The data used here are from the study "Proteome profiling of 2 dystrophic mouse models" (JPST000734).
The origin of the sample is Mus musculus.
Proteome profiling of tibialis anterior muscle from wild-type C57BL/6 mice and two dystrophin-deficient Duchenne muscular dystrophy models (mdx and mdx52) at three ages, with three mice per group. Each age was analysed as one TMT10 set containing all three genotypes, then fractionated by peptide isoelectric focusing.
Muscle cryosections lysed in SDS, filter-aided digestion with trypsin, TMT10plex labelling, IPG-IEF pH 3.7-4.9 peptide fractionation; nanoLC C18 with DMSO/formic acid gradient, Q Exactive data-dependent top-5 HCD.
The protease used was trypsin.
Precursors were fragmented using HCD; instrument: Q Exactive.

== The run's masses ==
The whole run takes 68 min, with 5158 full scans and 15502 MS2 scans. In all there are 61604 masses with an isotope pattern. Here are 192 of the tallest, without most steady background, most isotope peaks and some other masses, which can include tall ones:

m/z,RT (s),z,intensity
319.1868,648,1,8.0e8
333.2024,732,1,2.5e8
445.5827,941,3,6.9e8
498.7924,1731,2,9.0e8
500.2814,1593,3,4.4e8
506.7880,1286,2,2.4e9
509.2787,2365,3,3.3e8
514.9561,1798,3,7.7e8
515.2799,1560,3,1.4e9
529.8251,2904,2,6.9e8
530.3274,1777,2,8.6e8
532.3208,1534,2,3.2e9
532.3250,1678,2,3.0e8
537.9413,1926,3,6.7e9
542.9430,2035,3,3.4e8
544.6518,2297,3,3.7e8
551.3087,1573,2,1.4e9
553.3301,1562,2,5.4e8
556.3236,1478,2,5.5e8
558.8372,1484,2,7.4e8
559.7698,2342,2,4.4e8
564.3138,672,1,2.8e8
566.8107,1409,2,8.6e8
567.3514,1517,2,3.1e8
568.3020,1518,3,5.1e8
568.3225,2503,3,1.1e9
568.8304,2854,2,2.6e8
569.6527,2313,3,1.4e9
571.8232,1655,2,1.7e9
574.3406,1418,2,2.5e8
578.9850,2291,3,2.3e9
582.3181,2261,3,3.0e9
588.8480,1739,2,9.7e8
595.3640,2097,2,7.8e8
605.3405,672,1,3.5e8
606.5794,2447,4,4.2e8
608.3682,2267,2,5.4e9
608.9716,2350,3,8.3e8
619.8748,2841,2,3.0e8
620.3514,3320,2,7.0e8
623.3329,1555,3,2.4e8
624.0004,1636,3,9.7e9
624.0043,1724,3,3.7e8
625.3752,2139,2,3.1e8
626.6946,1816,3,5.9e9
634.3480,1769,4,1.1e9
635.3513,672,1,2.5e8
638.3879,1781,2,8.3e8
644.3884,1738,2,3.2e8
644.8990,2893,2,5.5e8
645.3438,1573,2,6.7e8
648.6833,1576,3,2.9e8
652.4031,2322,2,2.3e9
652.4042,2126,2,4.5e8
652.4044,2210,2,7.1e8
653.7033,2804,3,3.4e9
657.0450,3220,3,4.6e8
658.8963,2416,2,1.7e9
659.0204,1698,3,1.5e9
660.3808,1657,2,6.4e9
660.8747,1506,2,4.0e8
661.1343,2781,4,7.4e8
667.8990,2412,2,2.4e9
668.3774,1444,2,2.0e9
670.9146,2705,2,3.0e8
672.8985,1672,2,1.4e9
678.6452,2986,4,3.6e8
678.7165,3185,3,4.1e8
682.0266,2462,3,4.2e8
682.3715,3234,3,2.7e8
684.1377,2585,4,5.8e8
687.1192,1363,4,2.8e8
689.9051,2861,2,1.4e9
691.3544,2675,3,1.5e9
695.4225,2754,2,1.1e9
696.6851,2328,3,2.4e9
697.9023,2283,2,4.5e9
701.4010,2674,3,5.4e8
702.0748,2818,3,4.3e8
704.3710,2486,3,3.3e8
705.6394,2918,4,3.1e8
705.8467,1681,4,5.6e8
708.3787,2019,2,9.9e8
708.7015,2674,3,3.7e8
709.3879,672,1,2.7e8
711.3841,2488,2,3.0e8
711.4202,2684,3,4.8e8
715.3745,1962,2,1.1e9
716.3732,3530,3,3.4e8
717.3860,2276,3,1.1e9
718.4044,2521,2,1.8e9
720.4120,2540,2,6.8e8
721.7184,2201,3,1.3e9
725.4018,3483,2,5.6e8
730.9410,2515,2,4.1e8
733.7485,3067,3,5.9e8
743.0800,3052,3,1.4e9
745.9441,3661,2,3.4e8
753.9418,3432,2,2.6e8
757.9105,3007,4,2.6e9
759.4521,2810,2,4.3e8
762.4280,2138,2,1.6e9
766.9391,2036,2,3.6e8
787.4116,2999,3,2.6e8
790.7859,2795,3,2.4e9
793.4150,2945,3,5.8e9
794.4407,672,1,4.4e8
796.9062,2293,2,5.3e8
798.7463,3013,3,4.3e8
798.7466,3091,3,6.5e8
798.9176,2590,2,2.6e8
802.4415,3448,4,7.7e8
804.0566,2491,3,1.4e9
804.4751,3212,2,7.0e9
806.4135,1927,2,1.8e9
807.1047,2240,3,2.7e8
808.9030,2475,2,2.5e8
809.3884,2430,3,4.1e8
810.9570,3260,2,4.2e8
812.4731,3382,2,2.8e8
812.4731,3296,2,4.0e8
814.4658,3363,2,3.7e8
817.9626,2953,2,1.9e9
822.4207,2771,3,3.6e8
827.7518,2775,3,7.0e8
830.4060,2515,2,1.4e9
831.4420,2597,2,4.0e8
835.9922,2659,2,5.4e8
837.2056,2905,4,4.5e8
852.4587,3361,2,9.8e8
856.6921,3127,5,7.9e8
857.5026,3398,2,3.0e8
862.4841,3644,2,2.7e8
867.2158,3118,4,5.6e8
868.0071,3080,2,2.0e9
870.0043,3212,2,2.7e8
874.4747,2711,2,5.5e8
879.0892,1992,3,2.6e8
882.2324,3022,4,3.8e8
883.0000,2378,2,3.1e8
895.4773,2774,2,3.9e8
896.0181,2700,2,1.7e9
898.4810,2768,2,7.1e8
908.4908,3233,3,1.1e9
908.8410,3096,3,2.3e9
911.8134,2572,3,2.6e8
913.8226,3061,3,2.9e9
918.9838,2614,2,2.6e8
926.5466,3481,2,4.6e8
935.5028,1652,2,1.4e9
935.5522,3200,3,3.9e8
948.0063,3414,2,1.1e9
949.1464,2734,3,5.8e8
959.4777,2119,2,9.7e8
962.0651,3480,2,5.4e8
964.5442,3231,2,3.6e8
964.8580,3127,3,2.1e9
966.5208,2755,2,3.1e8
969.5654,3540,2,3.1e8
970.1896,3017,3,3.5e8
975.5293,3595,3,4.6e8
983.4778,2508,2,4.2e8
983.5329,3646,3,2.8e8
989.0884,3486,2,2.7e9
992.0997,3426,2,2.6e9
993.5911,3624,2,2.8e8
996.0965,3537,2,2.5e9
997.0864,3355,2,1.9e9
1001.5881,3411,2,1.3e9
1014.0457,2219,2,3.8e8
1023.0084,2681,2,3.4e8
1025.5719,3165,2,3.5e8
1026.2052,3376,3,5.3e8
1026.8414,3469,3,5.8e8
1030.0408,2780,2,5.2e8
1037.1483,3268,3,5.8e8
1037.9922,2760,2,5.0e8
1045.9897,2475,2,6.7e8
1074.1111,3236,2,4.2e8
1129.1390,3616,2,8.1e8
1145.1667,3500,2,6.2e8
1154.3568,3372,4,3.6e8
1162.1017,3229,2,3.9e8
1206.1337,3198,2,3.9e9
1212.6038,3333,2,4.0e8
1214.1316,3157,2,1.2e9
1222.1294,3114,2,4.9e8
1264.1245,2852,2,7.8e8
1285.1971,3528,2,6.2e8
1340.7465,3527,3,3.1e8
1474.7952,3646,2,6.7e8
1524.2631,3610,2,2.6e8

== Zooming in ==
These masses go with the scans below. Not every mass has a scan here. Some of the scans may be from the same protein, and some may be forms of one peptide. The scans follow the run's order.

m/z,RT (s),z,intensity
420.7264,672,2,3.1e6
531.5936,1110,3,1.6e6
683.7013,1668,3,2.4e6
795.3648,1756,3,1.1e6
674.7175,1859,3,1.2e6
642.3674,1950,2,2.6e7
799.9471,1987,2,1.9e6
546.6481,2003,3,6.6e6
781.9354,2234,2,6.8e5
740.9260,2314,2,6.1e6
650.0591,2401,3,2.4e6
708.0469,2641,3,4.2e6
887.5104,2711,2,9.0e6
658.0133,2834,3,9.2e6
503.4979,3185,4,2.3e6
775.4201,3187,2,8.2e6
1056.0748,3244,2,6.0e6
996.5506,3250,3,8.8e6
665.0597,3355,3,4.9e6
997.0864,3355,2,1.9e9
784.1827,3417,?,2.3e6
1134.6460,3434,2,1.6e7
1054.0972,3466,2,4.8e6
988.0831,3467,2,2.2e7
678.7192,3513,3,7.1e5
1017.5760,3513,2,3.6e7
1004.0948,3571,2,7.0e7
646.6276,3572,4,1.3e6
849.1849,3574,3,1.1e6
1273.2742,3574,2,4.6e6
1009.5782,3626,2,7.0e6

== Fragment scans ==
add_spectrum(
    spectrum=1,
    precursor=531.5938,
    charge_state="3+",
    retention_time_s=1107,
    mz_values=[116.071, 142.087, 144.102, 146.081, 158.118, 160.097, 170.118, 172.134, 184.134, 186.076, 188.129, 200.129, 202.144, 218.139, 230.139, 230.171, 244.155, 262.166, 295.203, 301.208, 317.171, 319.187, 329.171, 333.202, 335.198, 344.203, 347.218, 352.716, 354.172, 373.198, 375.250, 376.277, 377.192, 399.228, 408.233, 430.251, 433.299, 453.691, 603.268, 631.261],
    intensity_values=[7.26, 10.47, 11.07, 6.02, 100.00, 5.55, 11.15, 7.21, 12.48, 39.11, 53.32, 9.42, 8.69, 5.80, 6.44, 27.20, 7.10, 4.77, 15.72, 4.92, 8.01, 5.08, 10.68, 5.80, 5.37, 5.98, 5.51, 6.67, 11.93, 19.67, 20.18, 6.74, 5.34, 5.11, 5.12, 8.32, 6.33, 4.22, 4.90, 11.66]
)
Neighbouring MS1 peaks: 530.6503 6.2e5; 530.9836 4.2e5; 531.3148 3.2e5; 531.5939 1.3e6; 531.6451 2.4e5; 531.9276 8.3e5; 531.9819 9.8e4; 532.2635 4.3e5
Proposed peptide: (+229.16)-AEYEEDRGK(+229.16) plus a calcium ion in place of two protons (+37.947 Da), site not determined
P(correct): 40%
Lower-ranked matches: -
Peaks accounted for: tag ion at 230.171, y3++ at 295.203, b1 at 301.208, y4-NH3++ at 344.203, y4++ at 352.716, y1 at 376.277, y5-H2O++ at 408.233, y2 at 433.299, a3 at 603.268, b3 at 631.261

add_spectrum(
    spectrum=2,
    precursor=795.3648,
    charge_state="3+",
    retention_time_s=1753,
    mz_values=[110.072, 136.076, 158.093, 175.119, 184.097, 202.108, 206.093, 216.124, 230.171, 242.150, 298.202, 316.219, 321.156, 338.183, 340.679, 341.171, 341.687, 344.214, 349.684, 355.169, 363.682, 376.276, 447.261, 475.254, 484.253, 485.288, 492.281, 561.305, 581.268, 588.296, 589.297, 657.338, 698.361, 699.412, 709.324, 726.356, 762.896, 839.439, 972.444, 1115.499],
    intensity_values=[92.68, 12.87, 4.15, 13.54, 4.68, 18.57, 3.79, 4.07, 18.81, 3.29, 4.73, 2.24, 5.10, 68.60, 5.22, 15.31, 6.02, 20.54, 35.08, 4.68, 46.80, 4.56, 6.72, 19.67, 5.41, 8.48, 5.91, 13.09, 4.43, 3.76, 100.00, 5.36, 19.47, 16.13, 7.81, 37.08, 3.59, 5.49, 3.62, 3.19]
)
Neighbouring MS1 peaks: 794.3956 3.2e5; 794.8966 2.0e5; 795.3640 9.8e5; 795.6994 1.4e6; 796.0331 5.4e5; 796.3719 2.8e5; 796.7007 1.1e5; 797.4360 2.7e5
Proposed peptide: (+229.16)-NMNHIQSDNEYK(+100.02)QDYR
P(correct): 90%
Lower-ranked matches: -
Peaks accounted for: immonium H at 110.072, immonium Y at 136.076, y1-NH3 at 158.093, y1 at 175.119, tag ion at 230.171, internal-IQ at 242.150, a1 at 316.219, y2-NH3 at 321.156, y2 at 338.183, b1 at 344.214, b4-NH3++ at 355.169, b4++ at 363.682, a2 at 447.261, b2 at 475.254, b6++ at 484.253, a3 at 561.305, y4 at 581.268, b3 at 589.297, a4 at 698.361, b4-NH3 at 709.324, b4 at 726.356, b5 at 839.439, y6 at 972.444

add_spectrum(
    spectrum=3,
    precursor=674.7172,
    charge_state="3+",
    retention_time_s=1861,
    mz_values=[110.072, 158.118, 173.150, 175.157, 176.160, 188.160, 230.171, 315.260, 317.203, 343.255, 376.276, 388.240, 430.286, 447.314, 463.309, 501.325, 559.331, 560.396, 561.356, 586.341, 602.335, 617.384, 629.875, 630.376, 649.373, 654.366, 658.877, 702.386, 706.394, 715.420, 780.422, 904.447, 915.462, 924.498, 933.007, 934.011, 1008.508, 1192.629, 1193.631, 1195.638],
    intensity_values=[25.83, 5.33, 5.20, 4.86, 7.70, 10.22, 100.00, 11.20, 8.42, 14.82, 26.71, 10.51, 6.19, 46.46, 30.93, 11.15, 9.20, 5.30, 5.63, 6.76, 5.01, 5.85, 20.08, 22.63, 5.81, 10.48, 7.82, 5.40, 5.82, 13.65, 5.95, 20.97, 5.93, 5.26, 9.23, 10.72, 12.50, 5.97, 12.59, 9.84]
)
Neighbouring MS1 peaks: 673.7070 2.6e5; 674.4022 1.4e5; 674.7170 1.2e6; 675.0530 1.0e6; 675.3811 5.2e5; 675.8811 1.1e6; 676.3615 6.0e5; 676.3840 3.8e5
Proposed peptide: (+229.16)-SALVDEK(+229.16)DQDSK(+229.16)
P(correct): 99%
Lower-ranked matches: -
Peaks accounted for: tag ion at 230.171, b1 at 317.203, y1 at 376.276, b2 at 388.240, y2 at 463.309, b3 at 501.325, internal-DEK(+229.16) at 602.335, y7++ at 654.366, b8++ at 658.877, y4 at 706.394, b5 at 715.420, b10++ at 780.422

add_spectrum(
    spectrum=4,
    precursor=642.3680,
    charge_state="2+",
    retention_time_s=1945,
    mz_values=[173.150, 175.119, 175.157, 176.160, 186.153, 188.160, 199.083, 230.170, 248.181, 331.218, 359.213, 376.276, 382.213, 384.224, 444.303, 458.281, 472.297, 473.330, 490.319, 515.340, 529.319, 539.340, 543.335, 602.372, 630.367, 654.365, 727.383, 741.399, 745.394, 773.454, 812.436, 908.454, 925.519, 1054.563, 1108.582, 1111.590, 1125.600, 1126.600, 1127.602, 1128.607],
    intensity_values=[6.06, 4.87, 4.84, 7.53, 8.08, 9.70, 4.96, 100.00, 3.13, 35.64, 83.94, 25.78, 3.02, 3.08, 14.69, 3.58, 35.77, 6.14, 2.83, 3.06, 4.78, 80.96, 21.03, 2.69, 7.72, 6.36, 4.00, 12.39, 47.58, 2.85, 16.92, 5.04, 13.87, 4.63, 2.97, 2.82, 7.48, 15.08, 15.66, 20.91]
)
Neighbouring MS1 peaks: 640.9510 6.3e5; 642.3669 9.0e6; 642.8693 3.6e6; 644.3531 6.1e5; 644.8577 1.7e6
Proposed peptide: (+229.16)-EIASDYK(+229.16)
P(correct): 99%
Lower-ranked matches: -
Peaks accounted for: tag ion at 230.170, a1 at 331.218, b1 at 359.213, y1 at 376.276, a2 at 444.303, b2 at 472.297, a3 at 515.340, y2 at 539.340, b3 at 543.335, a4 at 602.372, b4 at 630.367, y3 at 654.365, b5-H2O at 727.383, y4 at 741.399, b5 at 745.394, y5 at 812.436, b6 at 908.454, y6 at 925.519

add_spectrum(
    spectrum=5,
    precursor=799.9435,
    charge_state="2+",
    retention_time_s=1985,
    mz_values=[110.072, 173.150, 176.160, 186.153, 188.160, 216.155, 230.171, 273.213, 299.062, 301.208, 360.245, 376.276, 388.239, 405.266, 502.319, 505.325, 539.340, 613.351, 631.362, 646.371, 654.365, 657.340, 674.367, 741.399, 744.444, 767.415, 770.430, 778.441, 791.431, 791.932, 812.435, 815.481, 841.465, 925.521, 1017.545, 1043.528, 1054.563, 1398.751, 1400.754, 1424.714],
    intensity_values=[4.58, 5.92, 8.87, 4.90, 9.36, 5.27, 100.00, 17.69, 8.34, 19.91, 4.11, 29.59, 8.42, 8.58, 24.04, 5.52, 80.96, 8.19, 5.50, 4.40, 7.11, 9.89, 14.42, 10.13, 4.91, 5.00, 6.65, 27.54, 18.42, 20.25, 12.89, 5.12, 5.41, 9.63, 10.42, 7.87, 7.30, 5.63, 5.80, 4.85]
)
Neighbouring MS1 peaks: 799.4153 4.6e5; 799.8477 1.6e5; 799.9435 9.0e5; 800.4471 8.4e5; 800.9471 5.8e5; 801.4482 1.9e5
Against scan 4, the neutral mass is about 315.15 Da heavier. Recurring here: scan 4's y1, y2, y3, y4, y5 and y6. Shifted by that mass: scan 4's b1 to 674.367 (b4 here).
Proposed peptide: (+229.16)-ASR(+0.98)EIASDYK(+229.16)
P(correct): 85%
Lower-ranked matches: -
Peaks accounted for: tag ion at 230.171, a1 at 273.213, b1 at 301.208, a2 at 360.245, y1 at 376.276, b2 at 388.239, y2 at 539.340, a4 at 646.371, y3 at 654.365, b4-NH3 at 657.340, b4 at 674.367, y4 at 741.399, b5-NH3 at 770.430, p-NH3++ at 791.431, p-NH3++ isotope at 791.932, y5 at 812.435, b6-NH3 at 841.465, y6 at 925.521, b8-NH3 at 1043.528, y7 at 1054.563

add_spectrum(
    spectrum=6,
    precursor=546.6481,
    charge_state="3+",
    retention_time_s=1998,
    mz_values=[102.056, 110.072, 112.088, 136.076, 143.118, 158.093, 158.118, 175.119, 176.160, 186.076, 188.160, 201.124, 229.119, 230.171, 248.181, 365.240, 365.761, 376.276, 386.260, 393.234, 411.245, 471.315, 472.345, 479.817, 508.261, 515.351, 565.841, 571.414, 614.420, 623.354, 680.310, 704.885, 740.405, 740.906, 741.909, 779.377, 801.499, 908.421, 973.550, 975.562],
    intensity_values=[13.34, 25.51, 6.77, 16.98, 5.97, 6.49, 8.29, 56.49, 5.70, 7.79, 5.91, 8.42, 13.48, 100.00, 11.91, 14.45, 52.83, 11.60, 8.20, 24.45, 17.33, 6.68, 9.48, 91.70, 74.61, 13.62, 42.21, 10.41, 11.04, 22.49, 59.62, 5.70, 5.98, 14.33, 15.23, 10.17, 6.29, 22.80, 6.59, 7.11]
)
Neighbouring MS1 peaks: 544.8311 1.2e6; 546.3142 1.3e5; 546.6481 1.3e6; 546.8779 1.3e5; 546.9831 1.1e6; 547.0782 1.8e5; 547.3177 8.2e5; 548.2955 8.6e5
Proposed peptide: (+229.16)-YN(+0.98)GDVEVVK(+229.16)R
P(correct): 99%
Lower-ranked matches: -
Peaks accounted for: immonium E at 102.056, immonium R-NH3 at 112.088, immonium Y at 136.076, y1-NH3 at 158.093, y1 at 175.119, internal-VE-CO at 201.124, internal-VE at 229.119, tag ion at 230.171, a1 at 365.240, y4++ at 365.761, b1 at 393.234, y6++ at 479.817, b2 at 508.261, y2-NH3 at 515.351, y8++ at 565.841, y3-NH3 at 614.420, y9++ at 623.354, b4 at 680.310, b5 at 779.377, b6 at 908.421

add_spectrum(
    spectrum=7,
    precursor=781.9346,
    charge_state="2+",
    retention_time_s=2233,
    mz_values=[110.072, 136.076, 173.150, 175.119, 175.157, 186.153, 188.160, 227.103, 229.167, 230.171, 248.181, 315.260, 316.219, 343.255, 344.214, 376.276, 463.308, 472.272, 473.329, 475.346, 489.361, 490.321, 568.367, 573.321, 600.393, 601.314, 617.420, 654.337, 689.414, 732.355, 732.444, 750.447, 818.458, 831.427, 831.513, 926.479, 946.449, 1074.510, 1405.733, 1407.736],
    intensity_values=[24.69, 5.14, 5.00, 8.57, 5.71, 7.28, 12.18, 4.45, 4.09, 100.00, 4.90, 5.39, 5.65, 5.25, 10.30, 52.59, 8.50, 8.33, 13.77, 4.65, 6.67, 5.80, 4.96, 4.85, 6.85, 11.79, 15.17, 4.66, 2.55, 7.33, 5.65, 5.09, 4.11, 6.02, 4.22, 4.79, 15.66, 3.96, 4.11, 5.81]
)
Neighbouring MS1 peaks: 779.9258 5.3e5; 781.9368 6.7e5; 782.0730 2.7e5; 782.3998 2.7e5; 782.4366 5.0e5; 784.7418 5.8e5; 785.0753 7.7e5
Proposed peptide: (+229.16)-NQEMVN(+0.98)QIK(+229.16)
P(correct): 99%
Lower-ranked matches: -
Peaks accounted for: tag ion at 230.171, a1 at 316.219, b1 at 344.214, y1 at 376.276, b2 at 472.272, y2 at 489.361, a3 at 573.321, y3-NH3 at 600.393, b3 at 601.314, y3 at 617.420, b4 at 732.355, y4 at 732.444, b5 at 831.427, y5 at 831.513, b6 at 946.449, b7 at 1074.510

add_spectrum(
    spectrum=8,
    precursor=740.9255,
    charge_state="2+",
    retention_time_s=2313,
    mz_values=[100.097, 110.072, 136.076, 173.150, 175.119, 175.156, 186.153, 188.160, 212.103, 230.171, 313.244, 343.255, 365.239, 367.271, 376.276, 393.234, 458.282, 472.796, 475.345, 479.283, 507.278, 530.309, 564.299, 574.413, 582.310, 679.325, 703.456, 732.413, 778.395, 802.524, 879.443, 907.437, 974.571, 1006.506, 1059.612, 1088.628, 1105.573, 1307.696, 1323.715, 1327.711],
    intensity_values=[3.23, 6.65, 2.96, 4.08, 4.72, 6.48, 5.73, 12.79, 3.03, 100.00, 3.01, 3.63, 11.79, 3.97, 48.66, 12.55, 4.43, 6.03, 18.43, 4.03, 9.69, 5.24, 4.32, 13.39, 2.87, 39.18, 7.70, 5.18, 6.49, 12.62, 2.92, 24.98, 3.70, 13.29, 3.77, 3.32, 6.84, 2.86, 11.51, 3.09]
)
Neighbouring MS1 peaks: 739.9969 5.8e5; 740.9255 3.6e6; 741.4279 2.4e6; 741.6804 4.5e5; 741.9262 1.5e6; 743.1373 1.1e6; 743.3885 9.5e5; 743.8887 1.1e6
Proposed peptide: (+229.16)-YNGDVEVVK(+229.16)
P(correct): 99%
Lower-ranked matches: -
Peaks accounted for: immonium Y at 136.076, tag ion at 230.171, a1 at 365.239, y1 at 376.276, b1 at 393.234, y2 at 475.345, a2 at 479.283, b2 at 507.278, b3 at 564.299, y3 at 574.413, b4 at 679.325, y4 at 703.456, p-NH3++ at 732.413, b5 at 778.395, y5 at 802.524, a6 at 879.443, b6 at 907.437, y7 at 974.571, b7 at 1006.506, b8 at 1105.573

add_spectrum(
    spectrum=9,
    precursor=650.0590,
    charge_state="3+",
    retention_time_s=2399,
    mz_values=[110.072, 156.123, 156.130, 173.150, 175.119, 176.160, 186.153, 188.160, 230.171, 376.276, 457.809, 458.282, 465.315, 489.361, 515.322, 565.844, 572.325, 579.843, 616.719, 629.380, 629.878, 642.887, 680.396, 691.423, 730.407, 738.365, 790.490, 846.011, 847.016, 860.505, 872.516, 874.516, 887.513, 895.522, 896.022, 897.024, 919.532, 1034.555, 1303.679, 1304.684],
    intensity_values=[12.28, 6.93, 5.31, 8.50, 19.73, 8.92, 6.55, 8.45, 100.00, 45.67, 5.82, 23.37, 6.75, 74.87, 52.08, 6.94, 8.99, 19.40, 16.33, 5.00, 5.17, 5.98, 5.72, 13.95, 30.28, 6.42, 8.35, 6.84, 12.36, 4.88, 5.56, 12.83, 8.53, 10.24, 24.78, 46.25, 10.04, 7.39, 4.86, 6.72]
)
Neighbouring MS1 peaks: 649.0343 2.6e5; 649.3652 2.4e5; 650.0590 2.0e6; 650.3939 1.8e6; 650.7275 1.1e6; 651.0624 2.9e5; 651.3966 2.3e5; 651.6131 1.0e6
Proposed peptide: (+229.16)-K(+100.02)VK(+229.16)DEVSDLK(+229.16)
P(correct): 90%
Lower-ranked matches: -
Peaks accounted for: tag ion at 230.171, y1 at 376.276, b3++ at 457.809, b1 at 458.282, y2 at 489.361, b4++ at 515.322, b5++ at 579.843, b6++ at 629.380, b6++ isotope at 629.878, y4 at 691.423, b8++ at 730.407, y5 at 790.490, y6 at 919.532, y7 at 1034.555

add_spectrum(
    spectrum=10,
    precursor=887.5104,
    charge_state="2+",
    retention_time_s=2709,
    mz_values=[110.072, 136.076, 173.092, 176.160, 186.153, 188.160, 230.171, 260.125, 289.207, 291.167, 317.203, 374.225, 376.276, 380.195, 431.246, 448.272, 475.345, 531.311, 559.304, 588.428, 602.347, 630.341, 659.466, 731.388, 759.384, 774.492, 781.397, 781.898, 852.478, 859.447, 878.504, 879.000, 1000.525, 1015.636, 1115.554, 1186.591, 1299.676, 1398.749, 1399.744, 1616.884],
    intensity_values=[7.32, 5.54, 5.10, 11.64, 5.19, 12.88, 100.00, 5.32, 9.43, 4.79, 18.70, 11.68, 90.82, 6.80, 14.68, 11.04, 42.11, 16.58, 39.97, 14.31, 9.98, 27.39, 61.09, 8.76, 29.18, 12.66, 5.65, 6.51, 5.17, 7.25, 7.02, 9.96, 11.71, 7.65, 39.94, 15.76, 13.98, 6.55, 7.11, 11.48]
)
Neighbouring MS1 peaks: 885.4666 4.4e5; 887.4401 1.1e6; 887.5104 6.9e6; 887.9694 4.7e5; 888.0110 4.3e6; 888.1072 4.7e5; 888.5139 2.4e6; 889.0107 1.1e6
Proposed peptide: (+229.16)-SGGQAEQLDALVK(+229.16)
P(correct): 99%
Lower-ranked matches: -
Peaks accounted for: tag ion at 230.171, a1 at 289.207, b1 at 317.203, b2 at 374.225, y1 at 376.276, b3 at 431.246, y2 at 475.345, a4 at 531.311, b4 at 559.304, y3 at 588.428, a5 at 602.347, b5 at 630.341, y4 at 659.466, a6 at 731.388, b6 at 759.384, y5 at 774.492, p-H2O++ at 878.504, p-NH3++ at 879.000, b8 at 1000.525, y7 at 1015.636, b9 at 1115.554, b10 at 1186.591, b11 at 1299.676, b12 at 1398.749, b12 isotope at 1399.744

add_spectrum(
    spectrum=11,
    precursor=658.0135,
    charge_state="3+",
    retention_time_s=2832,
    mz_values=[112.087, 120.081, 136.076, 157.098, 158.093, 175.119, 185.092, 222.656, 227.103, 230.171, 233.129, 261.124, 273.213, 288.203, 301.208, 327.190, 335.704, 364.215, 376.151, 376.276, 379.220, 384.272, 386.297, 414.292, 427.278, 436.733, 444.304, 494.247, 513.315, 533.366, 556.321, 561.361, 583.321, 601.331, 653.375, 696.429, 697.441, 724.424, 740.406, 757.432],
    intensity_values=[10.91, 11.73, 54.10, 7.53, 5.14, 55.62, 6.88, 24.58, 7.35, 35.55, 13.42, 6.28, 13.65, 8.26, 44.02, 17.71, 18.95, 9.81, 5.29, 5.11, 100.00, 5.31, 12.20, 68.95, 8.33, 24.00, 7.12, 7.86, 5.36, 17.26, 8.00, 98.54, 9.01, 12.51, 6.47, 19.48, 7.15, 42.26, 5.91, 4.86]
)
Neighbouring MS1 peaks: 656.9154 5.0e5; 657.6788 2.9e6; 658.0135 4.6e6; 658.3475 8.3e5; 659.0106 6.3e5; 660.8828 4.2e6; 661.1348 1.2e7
Proposed peptide: (+229.16)-ALFYPYN(+0.98)DSPELRR picked at isotope +1
P(correct): 90%
Lower-ranked matches: -
Peaks accounted for: immonium R-NH3 at 112.087, immonium F at 120.081, immonium Y at 136.076, internal-SP-CO at 157.098, y1-NH3 at 158.093, y1 at 175.119, internal-SP at 185.092, y3++ at 222.656, internal-PE at 227.103, tag ion at 230.171, internal-YP-CO at 233.129, internal-YP at 261.124, a1 at 273.213, b1 at 301.208, y5-NH3++ at 327.190, y5++ at 335.704, internal-PYN(+0.98) at 376.151, y6++ at 379.220, a2 at 386.297, b2 at 414.292, y3-NH3 at 427.278, y7++ at 436.733, y3 at 444.304, y8++ at 494.247, a3 at 533.366, y4-NH3 at 556.321, b3 at 561.361, y5-NH3 at 653.375, a4 at 696.429, b4 at 724.424, y6-NH3 at 740.406, y6 at 757.432

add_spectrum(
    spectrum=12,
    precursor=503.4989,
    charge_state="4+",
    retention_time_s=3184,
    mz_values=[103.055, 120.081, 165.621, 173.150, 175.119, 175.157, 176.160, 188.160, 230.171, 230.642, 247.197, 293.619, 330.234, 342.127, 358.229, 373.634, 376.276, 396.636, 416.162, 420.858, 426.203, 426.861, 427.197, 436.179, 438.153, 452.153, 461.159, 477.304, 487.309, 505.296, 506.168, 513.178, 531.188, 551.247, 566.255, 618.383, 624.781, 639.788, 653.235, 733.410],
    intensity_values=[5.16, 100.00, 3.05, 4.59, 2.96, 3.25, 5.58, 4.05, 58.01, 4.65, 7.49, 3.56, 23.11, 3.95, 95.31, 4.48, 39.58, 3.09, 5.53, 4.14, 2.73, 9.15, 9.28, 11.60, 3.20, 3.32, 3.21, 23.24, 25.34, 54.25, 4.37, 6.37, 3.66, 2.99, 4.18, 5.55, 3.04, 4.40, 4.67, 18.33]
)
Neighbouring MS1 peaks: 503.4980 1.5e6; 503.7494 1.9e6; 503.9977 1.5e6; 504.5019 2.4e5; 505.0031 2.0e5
Proposed peptide: (+229.16)-QFLDFGSVNAC(+57.02)EK(+229.16) with a calcium ion in place of two protons (+37.947 Da); the site is not settled
P(correct): 90%
Lower-ranked matches: -
Peaks accounted for: immonium F at 120.081, tag ion at 230.171, a1 at 330.234, b1 at 358.229, y1 at 376.276, y5-NH3++ at 436.179, a2 at 477.304, b2 at 505.296, y8++ at 566.255, b3 at 618.383, y9++ at 639.788, b4 at 733.410

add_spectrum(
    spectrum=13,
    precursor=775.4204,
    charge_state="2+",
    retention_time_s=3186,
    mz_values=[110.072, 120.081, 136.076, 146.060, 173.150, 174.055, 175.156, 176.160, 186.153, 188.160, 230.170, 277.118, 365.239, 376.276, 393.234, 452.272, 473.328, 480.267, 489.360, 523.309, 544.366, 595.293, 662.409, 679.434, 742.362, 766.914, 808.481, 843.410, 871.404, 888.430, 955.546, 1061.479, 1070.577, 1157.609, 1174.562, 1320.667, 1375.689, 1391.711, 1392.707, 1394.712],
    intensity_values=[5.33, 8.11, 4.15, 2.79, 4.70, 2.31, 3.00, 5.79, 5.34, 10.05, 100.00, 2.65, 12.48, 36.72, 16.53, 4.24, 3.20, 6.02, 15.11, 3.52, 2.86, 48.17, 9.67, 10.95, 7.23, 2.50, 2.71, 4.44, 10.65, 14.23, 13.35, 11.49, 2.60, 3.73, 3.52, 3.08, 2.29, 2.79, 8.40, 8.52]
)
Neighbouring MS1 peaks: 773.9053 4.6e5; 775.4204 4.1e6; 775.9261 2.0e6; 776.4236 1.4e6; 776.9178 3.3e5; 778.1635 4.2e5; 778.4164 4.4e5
Proposed peptide: (+229.16)-YSDFEW(+3.99)LK(+229.16)
P(correct): 90%
Lower-ranked matches: -
Peaks accounted for: immonium F at 120.081, immonium Y at 136.076, tag ion at 230.170, internal-FE at 277.118, a1 at 365.239, y1 at 376.276, b1 at 393.234, a2 at 452.272, b2 at 480.267, y2 at 489.360, b3 at 595.293, y3-NH3 at 662.409, y3 at 679.434, b4 at 742.362, y4 at 808.481, a5 at 843.410, b5 at 871.404, y5 at 955.546, b6 at 1061.479, y6 at 1070.577, y7 at 1157.609, b7 at 1174.562

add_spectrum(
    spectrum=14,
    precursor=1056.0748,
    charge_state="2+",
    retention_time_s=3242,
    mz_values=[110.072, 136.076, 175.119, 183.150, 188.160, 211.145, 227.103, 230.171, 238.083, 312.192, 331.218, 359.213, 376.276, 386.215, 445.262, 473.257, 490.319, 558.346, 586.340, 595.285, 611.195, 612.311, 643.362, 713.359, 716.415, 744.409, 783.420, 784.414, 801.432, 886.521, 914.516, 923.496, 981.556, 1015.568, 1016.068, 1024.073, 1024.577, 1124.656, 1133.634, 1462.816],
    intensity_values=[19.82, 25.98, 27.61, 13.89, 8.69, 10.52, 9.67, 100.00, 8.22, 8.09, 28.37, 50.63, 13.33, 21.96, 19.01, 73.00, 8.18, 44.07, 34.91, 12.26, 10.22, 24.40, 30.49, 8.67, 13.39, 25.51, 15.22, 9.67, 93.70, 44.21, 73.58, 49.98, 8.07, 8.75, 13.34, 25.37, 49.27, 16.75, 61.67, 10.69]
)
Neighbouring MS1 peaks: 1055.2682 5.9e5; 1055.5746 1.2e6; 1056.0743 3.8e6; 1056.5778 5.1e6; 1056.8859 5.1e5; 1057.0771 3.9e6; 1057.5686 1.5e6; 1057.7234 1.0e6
Proposed peptide: (+229.16)-ENLGTGIPIPITPEM(+15.99)QR
P(correct): 99%
Lower-ranked matches: -
Peaks accounted for: y1 at 175.119, internal-IP-CO at 183.150, internal-IP at 211.145, internal-PE at 227.103, tag ion at 230.171, internal-PIT at 312.192, a1 at 331.218, b1 at 359.213, y3-CH4SO at 386.215, a2 at 445.262, b2 at 473.257, a3 at 558.346, b3 at 586.340, y5-CH4SO at 612.311, b4 at 643.362, y6-CH4SO at 713.359, a5 at 716.415, b5 at 744.409, b6-H2O at 783.420, b6 at 801.432, a7 at 886.521, b7 at 914.516, y8-CH4SO at 923.496, p-CH4SO++ at 1024.073, p-CH4SO++ isotope at 1024.577, b9 at 1124.656, y10-CH4SO at 1133.634

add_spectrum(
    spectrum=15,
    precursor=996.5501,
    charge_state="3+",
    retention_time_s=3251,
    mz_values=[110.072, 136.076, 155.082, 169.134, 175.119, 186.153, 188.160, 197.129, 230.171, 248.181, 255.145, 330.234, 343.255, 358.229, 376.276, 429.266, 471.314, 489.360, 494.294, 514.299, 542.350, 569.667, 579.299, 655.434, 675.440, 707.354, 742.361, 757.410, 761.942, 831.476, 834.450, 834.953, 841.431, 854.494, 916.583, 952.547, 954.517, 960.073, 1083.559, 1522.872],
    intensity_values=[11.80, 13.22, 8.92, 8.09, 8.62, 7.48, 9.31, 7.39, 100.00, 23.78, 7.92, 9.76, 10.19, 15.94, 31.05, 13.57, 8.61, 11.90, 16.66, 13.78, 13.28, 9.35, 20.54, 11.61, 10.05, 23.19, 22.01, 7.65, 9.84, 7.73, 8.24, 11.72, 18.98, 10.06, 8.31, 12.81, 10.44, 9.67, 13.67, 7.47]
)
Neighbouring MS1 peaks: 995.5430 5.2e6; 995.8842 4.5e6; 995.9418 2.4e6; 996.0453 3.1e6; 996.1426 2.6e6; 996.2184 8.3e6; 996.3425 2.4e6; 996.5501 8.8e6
Proposed peptide: (+229.16)-QAYDLQSDNVYK(+229.16)ADLQWLK(+229.16) picked at isotope +2
P(correct): 85%
Lower-ranked matches: -
Peaks accounted for: immonium Y at 136.076, tag ion at 230.171, a1 at 330.234, b1 at 358.229, y1 at 376.276, b2 at 429.266, y2 at 489.360, y3 at 675.440, b4 at 707.354, y5 at 916.583, b15-NH3++ at 1083.559

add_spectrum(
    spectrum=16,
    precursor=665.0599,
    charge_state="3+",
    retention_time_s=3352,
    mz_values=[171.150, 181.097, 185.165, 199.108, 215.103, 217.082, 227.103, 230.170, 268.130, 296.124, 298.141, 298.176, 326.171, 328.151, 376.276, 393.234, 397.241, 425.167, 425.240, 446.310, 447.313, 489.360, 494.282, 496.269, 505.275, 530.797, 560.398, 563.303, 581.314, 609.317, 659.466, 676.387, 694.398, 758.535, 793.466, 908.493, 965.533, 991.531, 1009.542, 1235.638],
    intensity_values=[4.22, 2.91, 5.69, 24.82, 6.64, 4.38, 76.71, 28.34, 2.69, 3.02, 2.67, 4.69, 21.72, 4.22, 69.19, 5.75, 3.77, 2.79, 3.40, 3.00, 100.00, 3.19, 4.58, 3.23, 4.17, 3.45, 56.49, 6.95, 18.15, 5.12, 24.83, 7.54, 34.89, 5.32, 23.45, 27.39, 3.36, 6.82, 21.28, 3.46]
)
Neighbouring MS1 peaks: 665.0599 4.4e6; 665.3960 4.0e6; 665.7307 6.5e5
Proposed peptide: (+229.16)-YTSIVDTPEVVLAK(+229.16)
P(correct): 99%
Lower-ranked matches: -
Peaks accounted for: internal-TP-H2O at 181.097, internal-TP at 199.108, internal-VD at 215.103, internal-DT at 217.082, internal-PE at 227.103, tag ion at 230.170, internal-PEV at 326.171, internal-TPE at 328.151, y1 at 376.276, b1 at 393.234, internal-PEVV at 425.240, y2 at 447.313, b2 at 494.282, y3 at 560.398, b3-H2O at 563.303, b3 at 581.314, y4 at 659.466, b4-H2O at 676.387, b4 at 694.398, y5 at 758.535, b5 at 793.466, b6 at 908.493, b7-H2O at 991.531, b7 at 1009.542, b9 at 1235.638

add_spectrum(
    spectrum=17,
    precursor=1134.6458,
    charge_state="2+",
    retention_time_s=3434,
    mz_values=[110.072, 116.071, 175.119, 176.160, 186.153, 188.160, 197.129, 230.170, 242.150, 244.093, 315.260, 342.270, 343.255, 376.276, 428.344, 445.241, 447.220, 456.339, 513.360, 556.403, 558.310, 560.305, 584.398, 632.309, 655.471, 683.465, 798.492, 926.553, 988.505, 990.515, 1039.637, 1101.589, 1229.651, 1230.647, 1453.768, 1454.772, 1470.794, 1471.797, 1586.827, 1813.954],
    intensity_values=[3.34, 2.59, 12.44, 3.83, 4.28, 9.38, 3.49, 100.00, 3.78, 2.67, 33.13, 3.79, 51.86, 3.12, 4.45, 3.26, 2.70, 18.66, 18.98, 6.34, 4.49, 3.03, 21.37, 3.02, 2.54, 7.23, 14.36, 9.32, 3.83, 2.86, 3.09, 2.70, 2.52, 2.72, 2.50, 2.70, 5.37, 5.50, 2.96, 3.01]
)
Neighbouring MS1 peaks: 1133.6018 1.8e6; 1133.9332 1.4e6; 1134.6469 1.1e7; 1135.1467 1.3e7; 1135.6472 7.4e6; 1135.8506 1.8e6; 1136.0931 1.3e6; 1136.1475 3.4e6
Proposed peptide: (+229.16)-IIGAVDQIQLTQAQLE(+14.02)ER
P(correct): 45%
Lower-ranked matches: (+229.16)-IIGAVDQIQLTQAQLEE(+14.02)R (confidence 45%)
Localization is not certain.
Peaks accounted for, assuming the first: y1 at 175.119, tag ion at 230.170, internal-QI at 242.150, internal-DQ at 244.093, a1 at 315.260, b1 at 343.255, a2 at 428.344, y3 at 447.220, b2 at 456.339, b3 at 513.360, a4 at 556.403, y4 at 560.305, b4 at 584.398, a5 at 655.471, b5 at 683.465, b6 at 798.492, b7 at 926.553, y8 at 988.505, b8 at 1039.637, y9 at 1101.589, y10 at 1229.651, y10 isotope at 1230.647, y12-NH3 at 1453.768, y12-NH3 isotope at 1454.772, y12 at 1470.794, y12 isotope at 1471.797

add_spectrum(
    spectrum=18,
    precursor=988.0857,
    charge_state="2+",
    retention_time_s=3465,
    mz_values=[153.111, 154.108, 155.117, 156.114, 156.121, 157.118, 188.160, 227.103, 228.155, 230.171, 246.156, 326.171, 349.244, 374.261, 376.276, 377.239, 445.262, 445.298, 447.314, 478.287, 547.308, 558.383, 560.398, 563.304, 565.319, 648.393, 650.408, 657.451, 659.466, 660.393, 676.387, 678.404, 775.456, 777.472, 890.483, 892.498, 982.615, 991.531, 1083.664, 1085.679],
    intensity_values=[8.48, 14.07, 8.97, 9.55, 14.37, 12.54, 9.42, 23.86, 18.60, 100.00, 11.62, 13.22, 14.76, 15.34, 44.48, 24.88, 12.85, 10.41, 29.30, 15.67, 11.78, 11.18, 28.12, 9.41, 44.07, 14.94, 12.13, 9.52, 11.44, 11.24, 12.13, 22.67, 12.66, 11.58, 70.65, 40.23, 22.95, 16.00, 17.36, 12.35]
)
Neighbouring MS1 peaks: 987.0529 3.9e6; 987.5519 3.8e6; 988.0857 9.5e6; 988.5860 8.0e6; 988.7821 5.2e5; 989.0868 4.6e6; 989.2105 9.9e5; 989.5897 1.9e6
Proposed peptide: (+229.16)-YTS(-18.01)IVDTPEVVLAK(+229.16)
P(correct): 45%
Lower-ranked matches: (+229.16)-YT(-18.01)SIVDTPEVVLAK(+229.16) (confidence 45%)
Localization is not certain.
Peaks accounted for, assuming the first: tag ion at 230.171, internal-PEV at 326.171, y1 at 376.276, y2 at 447.314, y3 at 560.398, b3 at 563.304, a4 at 648.393, y4 at 659.466, b4 at 676.387, b5 at 775.456, b6 at 890.483, b7 at 991.531, y8 at 1085.679

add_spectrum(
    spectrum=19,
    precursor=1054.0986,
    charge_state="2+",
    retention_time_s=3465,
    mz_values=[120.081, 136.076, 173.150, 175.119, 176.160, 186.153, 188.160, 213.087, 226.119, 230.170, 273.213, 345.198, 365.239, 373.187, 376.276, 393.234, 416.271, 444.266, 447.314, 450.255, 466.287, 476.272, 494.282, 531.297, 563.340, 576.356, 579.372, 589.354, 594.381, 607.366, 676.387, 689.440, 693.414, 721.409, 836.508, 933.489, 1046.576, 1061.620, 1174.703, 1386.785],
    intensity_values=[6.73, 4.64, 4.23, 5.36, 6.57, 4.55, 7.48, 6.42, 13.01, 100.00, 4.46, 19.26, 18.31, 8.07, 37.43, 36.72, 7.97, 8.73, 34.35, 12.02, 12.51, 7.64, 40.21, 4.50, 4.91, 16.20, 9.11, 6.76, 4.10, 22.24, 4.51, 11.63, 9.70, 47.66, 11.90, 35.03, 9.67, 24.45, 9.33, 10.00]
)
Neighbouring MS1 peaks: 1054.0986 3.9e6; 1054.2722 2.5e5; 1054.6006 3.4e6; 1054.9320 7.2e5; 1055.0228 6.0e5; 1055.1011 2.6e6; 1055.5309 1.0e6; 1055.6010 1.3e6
Proposed peptide: (+229.16)-YTLNPDLPQFLQ(+0.98)AK(+229.16)
P(correct): 99%
Lower-ranked matches: -
Peaks accounted for: immonium F at 120.081, immonium Y at 136.076, internal-PD at 213.087, internal-PQ at 226.119, tag ion at 230.170, a1 at 365.239, internal-PQF at 373.187, y1 at 376.276, b1 at 393.234, y2 at 447.314, a2 at 466.287, b2-H2O at 476.272, b2 at 494.282, y3 at 576.356, a3 at 579.372, b3-H2O at 589.354, b3 at 607.366, y4 at 689.440, a4 at 693.414, b4 at 721.409, y5 at 836.508, b6 at 933.489, b7 at 1046.576, y7 at 1061.620, y8 at 1174.703, y10 at 1386.785

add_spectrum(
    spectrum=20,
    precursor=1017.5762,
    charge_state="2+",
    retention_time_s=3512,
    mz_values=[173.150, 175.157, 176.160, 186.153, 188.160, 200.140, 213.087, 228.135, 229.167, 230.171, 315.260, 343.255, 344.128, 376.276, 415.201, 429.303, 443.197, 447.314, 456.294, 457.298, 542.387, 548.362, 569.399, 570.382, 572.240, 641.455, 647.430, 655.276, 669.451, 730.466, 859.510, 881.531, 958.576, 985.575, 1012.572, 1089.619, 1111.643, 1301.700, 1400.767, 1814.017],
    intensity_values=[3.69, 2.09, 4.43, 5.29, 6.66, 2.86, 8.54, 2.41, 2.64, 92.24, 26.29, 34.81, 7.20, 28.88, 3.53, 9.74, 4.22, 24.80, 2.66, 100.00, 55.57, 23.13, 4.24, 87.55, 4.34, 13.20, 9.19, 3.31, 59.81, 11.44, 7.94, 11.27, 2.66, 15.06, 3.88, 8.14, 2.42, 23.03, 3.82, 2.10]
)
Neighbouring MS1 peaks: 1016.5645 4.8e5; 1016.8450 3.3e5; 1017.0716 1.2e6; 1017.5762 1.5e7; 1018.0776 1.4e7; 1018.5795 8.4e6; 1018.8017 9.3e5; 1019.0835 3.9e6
Proposed peptide: (+229.16)-INIVPDMVEM(+15.99)VTAK(+229.16)
P(correct): 98%
Lower-ranked matches: -
Peaks accounted for: internal-NI-CO at 200.140, internal-PD at 213.087, internal-NI at 228.135, tag ion at 230.171, a1 at 315.260, b1 at 343.255, internal-PDM at 344.128, y1 at 376.276, a2 at 429.303, internal-VPDM at 443.197, y2 at 447.314, b2 at 457.298, a3 at 542.387, y3 at 548.362, b3 at 570.382, internal-PDMVE at 572.240, a4 at 641.455, y4 at 647.430, b4 at 669.451, y5-CH4SO at 730.466, y6-CH4SO at 859.510, b6 at 881.531, y7-CH4SO at 958.576, p-CH4SO++ at 985.575, b7 at 1012.572, y8-CH4SO at 1089.619, b8 at 1111.643, y10-CH4SO at 1301.700, y11-CH4SO at 1400.767

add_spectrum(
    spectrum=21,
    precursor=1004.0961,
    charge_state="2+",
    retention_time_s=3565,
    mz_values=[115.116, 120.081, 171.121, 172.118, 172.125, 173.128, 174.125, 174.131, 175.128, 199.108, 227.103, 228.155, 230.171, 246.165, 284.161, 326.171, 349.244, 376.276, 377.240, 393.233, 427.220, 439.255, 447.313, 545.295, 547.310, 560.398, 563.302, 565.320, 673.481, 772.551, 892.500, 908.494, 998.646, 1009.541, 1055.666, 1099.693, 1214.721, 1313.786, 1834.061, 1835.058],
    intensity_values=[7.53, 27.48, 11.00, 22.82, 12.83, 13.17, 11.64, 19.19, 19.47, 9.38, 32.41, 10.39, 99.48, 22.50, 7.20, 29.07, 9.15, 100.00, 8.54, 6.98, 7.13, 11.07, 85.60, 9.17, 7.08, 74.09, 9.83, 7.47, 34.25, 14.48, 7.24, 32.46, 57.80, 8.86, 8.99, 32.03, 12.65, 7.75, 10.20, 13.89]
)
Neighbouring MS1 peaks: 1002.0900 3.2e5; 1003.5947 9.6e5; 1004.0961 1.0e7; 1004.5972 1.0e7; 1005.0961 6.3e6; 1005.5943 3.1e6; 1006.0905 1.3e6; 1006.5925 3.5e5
Proposed peptide: unknown

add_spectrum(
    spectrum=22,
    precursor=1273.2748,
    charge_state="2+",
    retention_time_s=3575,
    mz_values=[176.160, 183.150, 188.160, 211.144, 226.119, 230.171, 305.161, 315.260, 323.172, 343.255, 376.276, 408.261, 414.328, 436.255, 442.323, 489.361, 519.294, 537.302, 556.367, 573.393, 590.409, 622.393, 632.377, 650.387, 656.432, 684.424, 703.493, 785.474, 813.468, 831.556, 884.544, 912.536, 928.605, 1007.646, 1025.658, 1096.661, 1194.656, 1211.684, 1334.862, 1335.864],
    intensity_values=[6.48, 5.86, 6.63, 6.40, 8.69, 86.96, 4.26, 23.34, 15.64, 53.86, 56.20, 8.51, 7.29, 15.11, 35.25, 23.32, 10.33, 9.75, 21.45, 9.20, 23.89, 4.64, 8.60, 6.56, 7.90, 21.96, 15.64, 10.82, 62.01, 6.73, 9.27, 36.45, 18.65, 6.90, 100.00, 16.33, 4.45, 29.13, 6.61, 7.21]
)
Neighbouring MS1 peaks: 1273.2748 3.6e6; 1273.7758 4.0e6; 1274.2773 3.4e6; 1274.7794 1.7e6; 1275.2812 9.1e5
Proposed peptide: (+229.16)-LVNQEVLADPLVPPQLTIK(+229.16)
P(correct): 99%
Lower-ranked matches: -
Peaks accounted for: internal-PL-CO at 183.150, internal-PL at 211.144, internal-PQ at 226.119, tag ion at 230.171, a1 at 315.260, internal-PPQ at 323.172, b1 at 343.255, y1 at 376.276, a2 at 414.328, internal-PPQL at 436.255, b2 at 442.323, y2 at 489.361, internal-PPQLT at 537.302, b3 at 556.367, y3 at 590.409, internal-PLVPPQ at 632.377, internal-PPQLTI at 650.387, a4 at 656.432, b4 at 684.424, y4 at 703.493, a5 at 785.474, b5 at 813.468, y5 at 831.556, a6 at 884.544, b6 at 912.536, y6 at 928.605, y7-H2O at 1007.646, y7 at 1025.658, b8 at 1096.661, b9-NH3 at 1194.656, b9 at 1211.684, y10 at 1334.862, y10 isotope at 1335.864

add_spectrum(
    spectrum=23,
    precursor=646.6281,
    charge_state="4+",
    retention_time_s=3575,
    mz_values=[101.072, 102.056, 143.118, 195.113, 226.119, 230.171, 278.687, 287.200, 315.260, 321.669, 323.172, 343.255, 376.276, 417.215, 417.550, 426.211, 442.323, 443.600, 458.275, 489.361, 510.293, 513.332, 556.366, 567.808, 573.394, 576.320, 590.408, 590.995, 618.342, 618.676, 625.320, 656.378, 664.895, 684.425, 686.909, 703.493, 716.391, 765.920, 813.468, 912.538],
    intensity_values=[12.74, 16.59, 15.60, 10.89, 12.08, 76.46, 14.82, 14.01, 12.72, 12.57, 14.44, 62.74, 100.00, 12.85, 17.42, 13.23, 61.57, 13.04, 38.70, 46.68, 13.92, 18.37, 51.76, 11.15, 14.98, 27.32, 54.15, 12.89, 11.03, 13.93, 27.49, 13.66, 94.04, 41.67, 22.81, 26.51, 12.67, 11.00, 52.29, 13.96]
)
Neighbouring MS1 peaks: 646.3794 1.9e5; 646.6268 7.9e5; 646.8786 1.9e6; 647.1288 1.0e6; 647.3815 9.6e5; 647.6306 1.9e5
Relative to scan 22, this peptide measures about 37.95 Da heavier. The peaks in common include that scan's b3, b4, b5, b6, y1, y2, y3 and y4.
Proposed peptide: (+229.16)-LVNQEVLADPLVPPQLTIK(+229.16) and a calcium ion in place of two protons (+37.947 Da), position not fixed by the fragments
P(correct): 90%
Lower-ranked matches: -
Peaks accounted for: immonium Q at 101.072, immonium E at 102.056, internal-PP at 195.113, internal-PQ at 226.119, tag ion at 230.171, a1 at 315.260, internal-PPQ at 323.172, b1 at 343.255, y1 at 376.276, b2 at 442.323, y2 at 489.361, y7++ at 513.332, b3 at 556.366, y3 at 590.408, b4 at 684.425, y4 at 703.493, b5 at 813.468, b6 at 912.538

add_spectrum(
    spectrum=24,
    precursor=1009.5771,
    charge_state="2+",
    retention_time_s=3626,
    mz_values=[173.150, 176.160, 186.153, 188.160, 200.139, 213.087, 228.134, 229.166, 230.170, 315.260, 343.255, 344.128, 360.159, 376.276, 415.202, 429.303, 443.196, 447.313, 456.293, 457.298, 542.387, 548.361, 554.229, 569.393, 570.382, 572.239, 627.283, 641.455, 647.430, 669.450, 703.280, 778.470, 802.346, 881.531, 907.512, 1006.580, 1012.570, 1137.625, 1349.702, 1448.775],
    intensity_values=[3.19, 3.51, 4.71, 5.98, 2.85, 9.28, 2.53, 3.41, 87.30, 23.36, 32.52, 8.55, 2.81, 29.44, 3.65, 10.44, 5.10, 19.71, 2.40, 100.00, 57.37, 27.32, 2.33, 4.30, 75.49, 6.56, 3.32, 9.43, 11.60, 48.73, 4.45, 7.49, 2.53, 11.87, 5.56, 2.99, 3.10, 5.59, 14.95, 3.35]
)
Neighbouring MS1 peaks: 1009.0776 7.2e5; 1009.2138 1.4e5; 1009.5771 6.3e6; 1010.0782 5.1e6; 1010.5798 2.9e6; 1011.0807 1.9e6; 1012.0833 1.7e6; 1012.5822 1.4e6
Relative to scan 20, this peptide measures about 16.00 Da lighter. Shared peaks include scan 20's b3, b4, b6, b7, y1, y2, y3 and y4.
Proposed peptide: (+229.16)-INIVPDMVEMVTAK(+229.16)
P(correct): 99%
Lower-ranked matches: -
Peaks accounted for: internal-NI-CO at 200.139, internal-PD at 213.087, internal-NI at 228.134, tag ion at 230.170, a1 at 315.260, b1 at 343.255, internal-PDM at 344.128, internal-MVE at 360.159, y1 at 376.276, a2 at 429.303, internal-VPDM at 443.196, y2 at 447.313, b2 at 457.298, a3 at 542.387, y3 at 548.361, b3 at 570.382, internal-PDMVE at 572.239, a4 at 641.455, y4 at 647.430, b4 at 669.450, internal-PDMVEM at 703.280, y5 at 778.470, b6 at 881.531, y6 at 907.512, y7 at 1006.580, b7 at 1012.570, y8 at 1137.625, y10 at 1349.702, y11 at 1448.775

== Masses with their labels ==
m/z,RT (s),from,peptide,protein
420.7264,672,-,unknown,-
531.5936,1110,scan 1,(+229.16)-AEYEEDRGK(+229.16) + a calcium ion in place of two protons (+37.947 Da) (site open) (only a guess),"Neb, if the peptide is right"
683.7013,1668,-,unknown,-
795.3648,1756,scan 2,(+229.16)-NMNHIQSDNEYK(+100.02)QDYR,Neb
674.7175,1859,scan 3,(+229.16)-SALVDEK(+229.16)DQDSK(+229.16),Glrx5
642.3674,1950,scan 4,(+229.16)-EIASDYK(+229.16),Neb
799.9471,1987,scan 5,(+229.16)-ASR(+0.98)EIASDYK(+229.16),Neb
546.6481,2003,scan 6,(+229.16)-YN(+0.98)GDVEVVK(+229.16)R,Lmo7
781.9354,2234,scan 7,(+229.16)-NQEMVN(+0.98)QIK(+229.16),Neb
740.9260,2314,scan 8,(+229.16)-YNGDVEVVK(+229.16),Lmo7
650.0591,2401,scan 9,(+229.16)-K(+100.02)VK(+229.16)DEVSDLK(+229.16),Neb
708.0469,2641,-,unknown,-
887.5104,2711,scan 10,(+229.16)-SGGQAEQLDALVK(+229.16),Glrx5
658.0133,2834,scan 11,(+229.16)-ALFYPYN(+0.98)DSPELRR picked at isotope +1,Neb
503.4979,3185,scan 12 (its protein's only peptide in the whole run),(+229.16)-QFLDFGSVNAC(+57.02)EK(+229.16) + a calcium ion in place of two protons (+37.947 Da) (site open),Pdk1 (rests on one peptide)
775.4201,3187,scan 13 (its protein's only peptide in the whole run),(+229.16)-YSDFEW(+3.99)LK(+229.16),Snx12 (rests on one peptide)
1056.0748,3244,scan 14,(+229.16)-ENLGTGIPIPITPEM(+15.99)QR,Neb
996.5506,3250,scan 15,(+229.16)-QAYDLQSDNVYK(+229.16)ADLQWLK(+229.16) picked at isotope +2,Neb
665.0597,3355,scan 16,(+229.16)-YTSIVDTPEVVLAK(+229.16),Neb
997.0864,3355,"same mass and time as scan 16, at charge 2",(+229.16)-YTSIVDTPEVVLAK(+229.16),Neb
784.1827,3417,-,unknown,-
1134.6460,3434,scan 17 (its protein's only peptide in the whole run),(+229.16)-IIGAVDQIQLTQAQLE(+14.02)ER (site uncertain),Cavin1 (rests on one peptide)
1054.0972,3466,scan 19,(+229.16)-YTLNPDLPQFLQ(+0.98)AK(+229.16),Neb
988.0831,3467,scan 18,(+229.16)-YTS(-18.01)IVDTPEVVLAK(+229.16) (site uncertain),Neb
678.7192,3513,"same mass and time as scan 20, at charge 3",(+229.16)-INIVPDMVEM(+15.99)VTAK(+229.16),Neb
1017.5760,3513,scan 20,(+229.16)-INIVPDMVEM(+15.99)VTAK(+229.16),Neb
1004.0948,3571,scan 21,unknown,-
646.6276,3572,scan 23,(+229.16)-LVNQEVLADPLVPPQLTIK(+229.16) with a calcium ion in place of two protons (+37.947 Da) (unlocalised),Ndufs1
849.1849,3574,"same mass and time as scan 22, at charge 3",(+229.16)-LVNQEVLADPLVPPQLTIK(+229.16),Ndufs1
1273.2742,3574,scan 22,(+229.16)-LVNQEVLADPLVPPQLTIK(+229.16),Ndufs1
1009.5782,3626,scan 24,(+229.16)-INIVPDMVEMVTAK(+229.16),Neb

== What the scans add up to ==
- Scans 2, 4, 5, 7, 9, 11, 14, 15, 16, 18, 19, 20 and 24: 11 peptides of Nebulin (Neb, A0A571BF58). These scans cover residues 211-224, 1267-1280, 2153-2168, 2640-2658, 3751-3760, 4638-4651, 5104-5112, 5513-5526, 6261-6270 and 7101-7117 of its 7523 residues. Scan 1 may belong here too.
- Scans 3 and 10: 2 peptides of Glutaredoxin-related protein 5, mitochondrial (Glrx5, Q80Y14). These scans cover residues 34-46 and 141-152 of its 152 residues.
- Scans 6 and 8: 2 peptides of LIM domain only 7 (Lmo7, A0AAQ4VMW3). These scans cover residues 934-943 of its 1713 residues.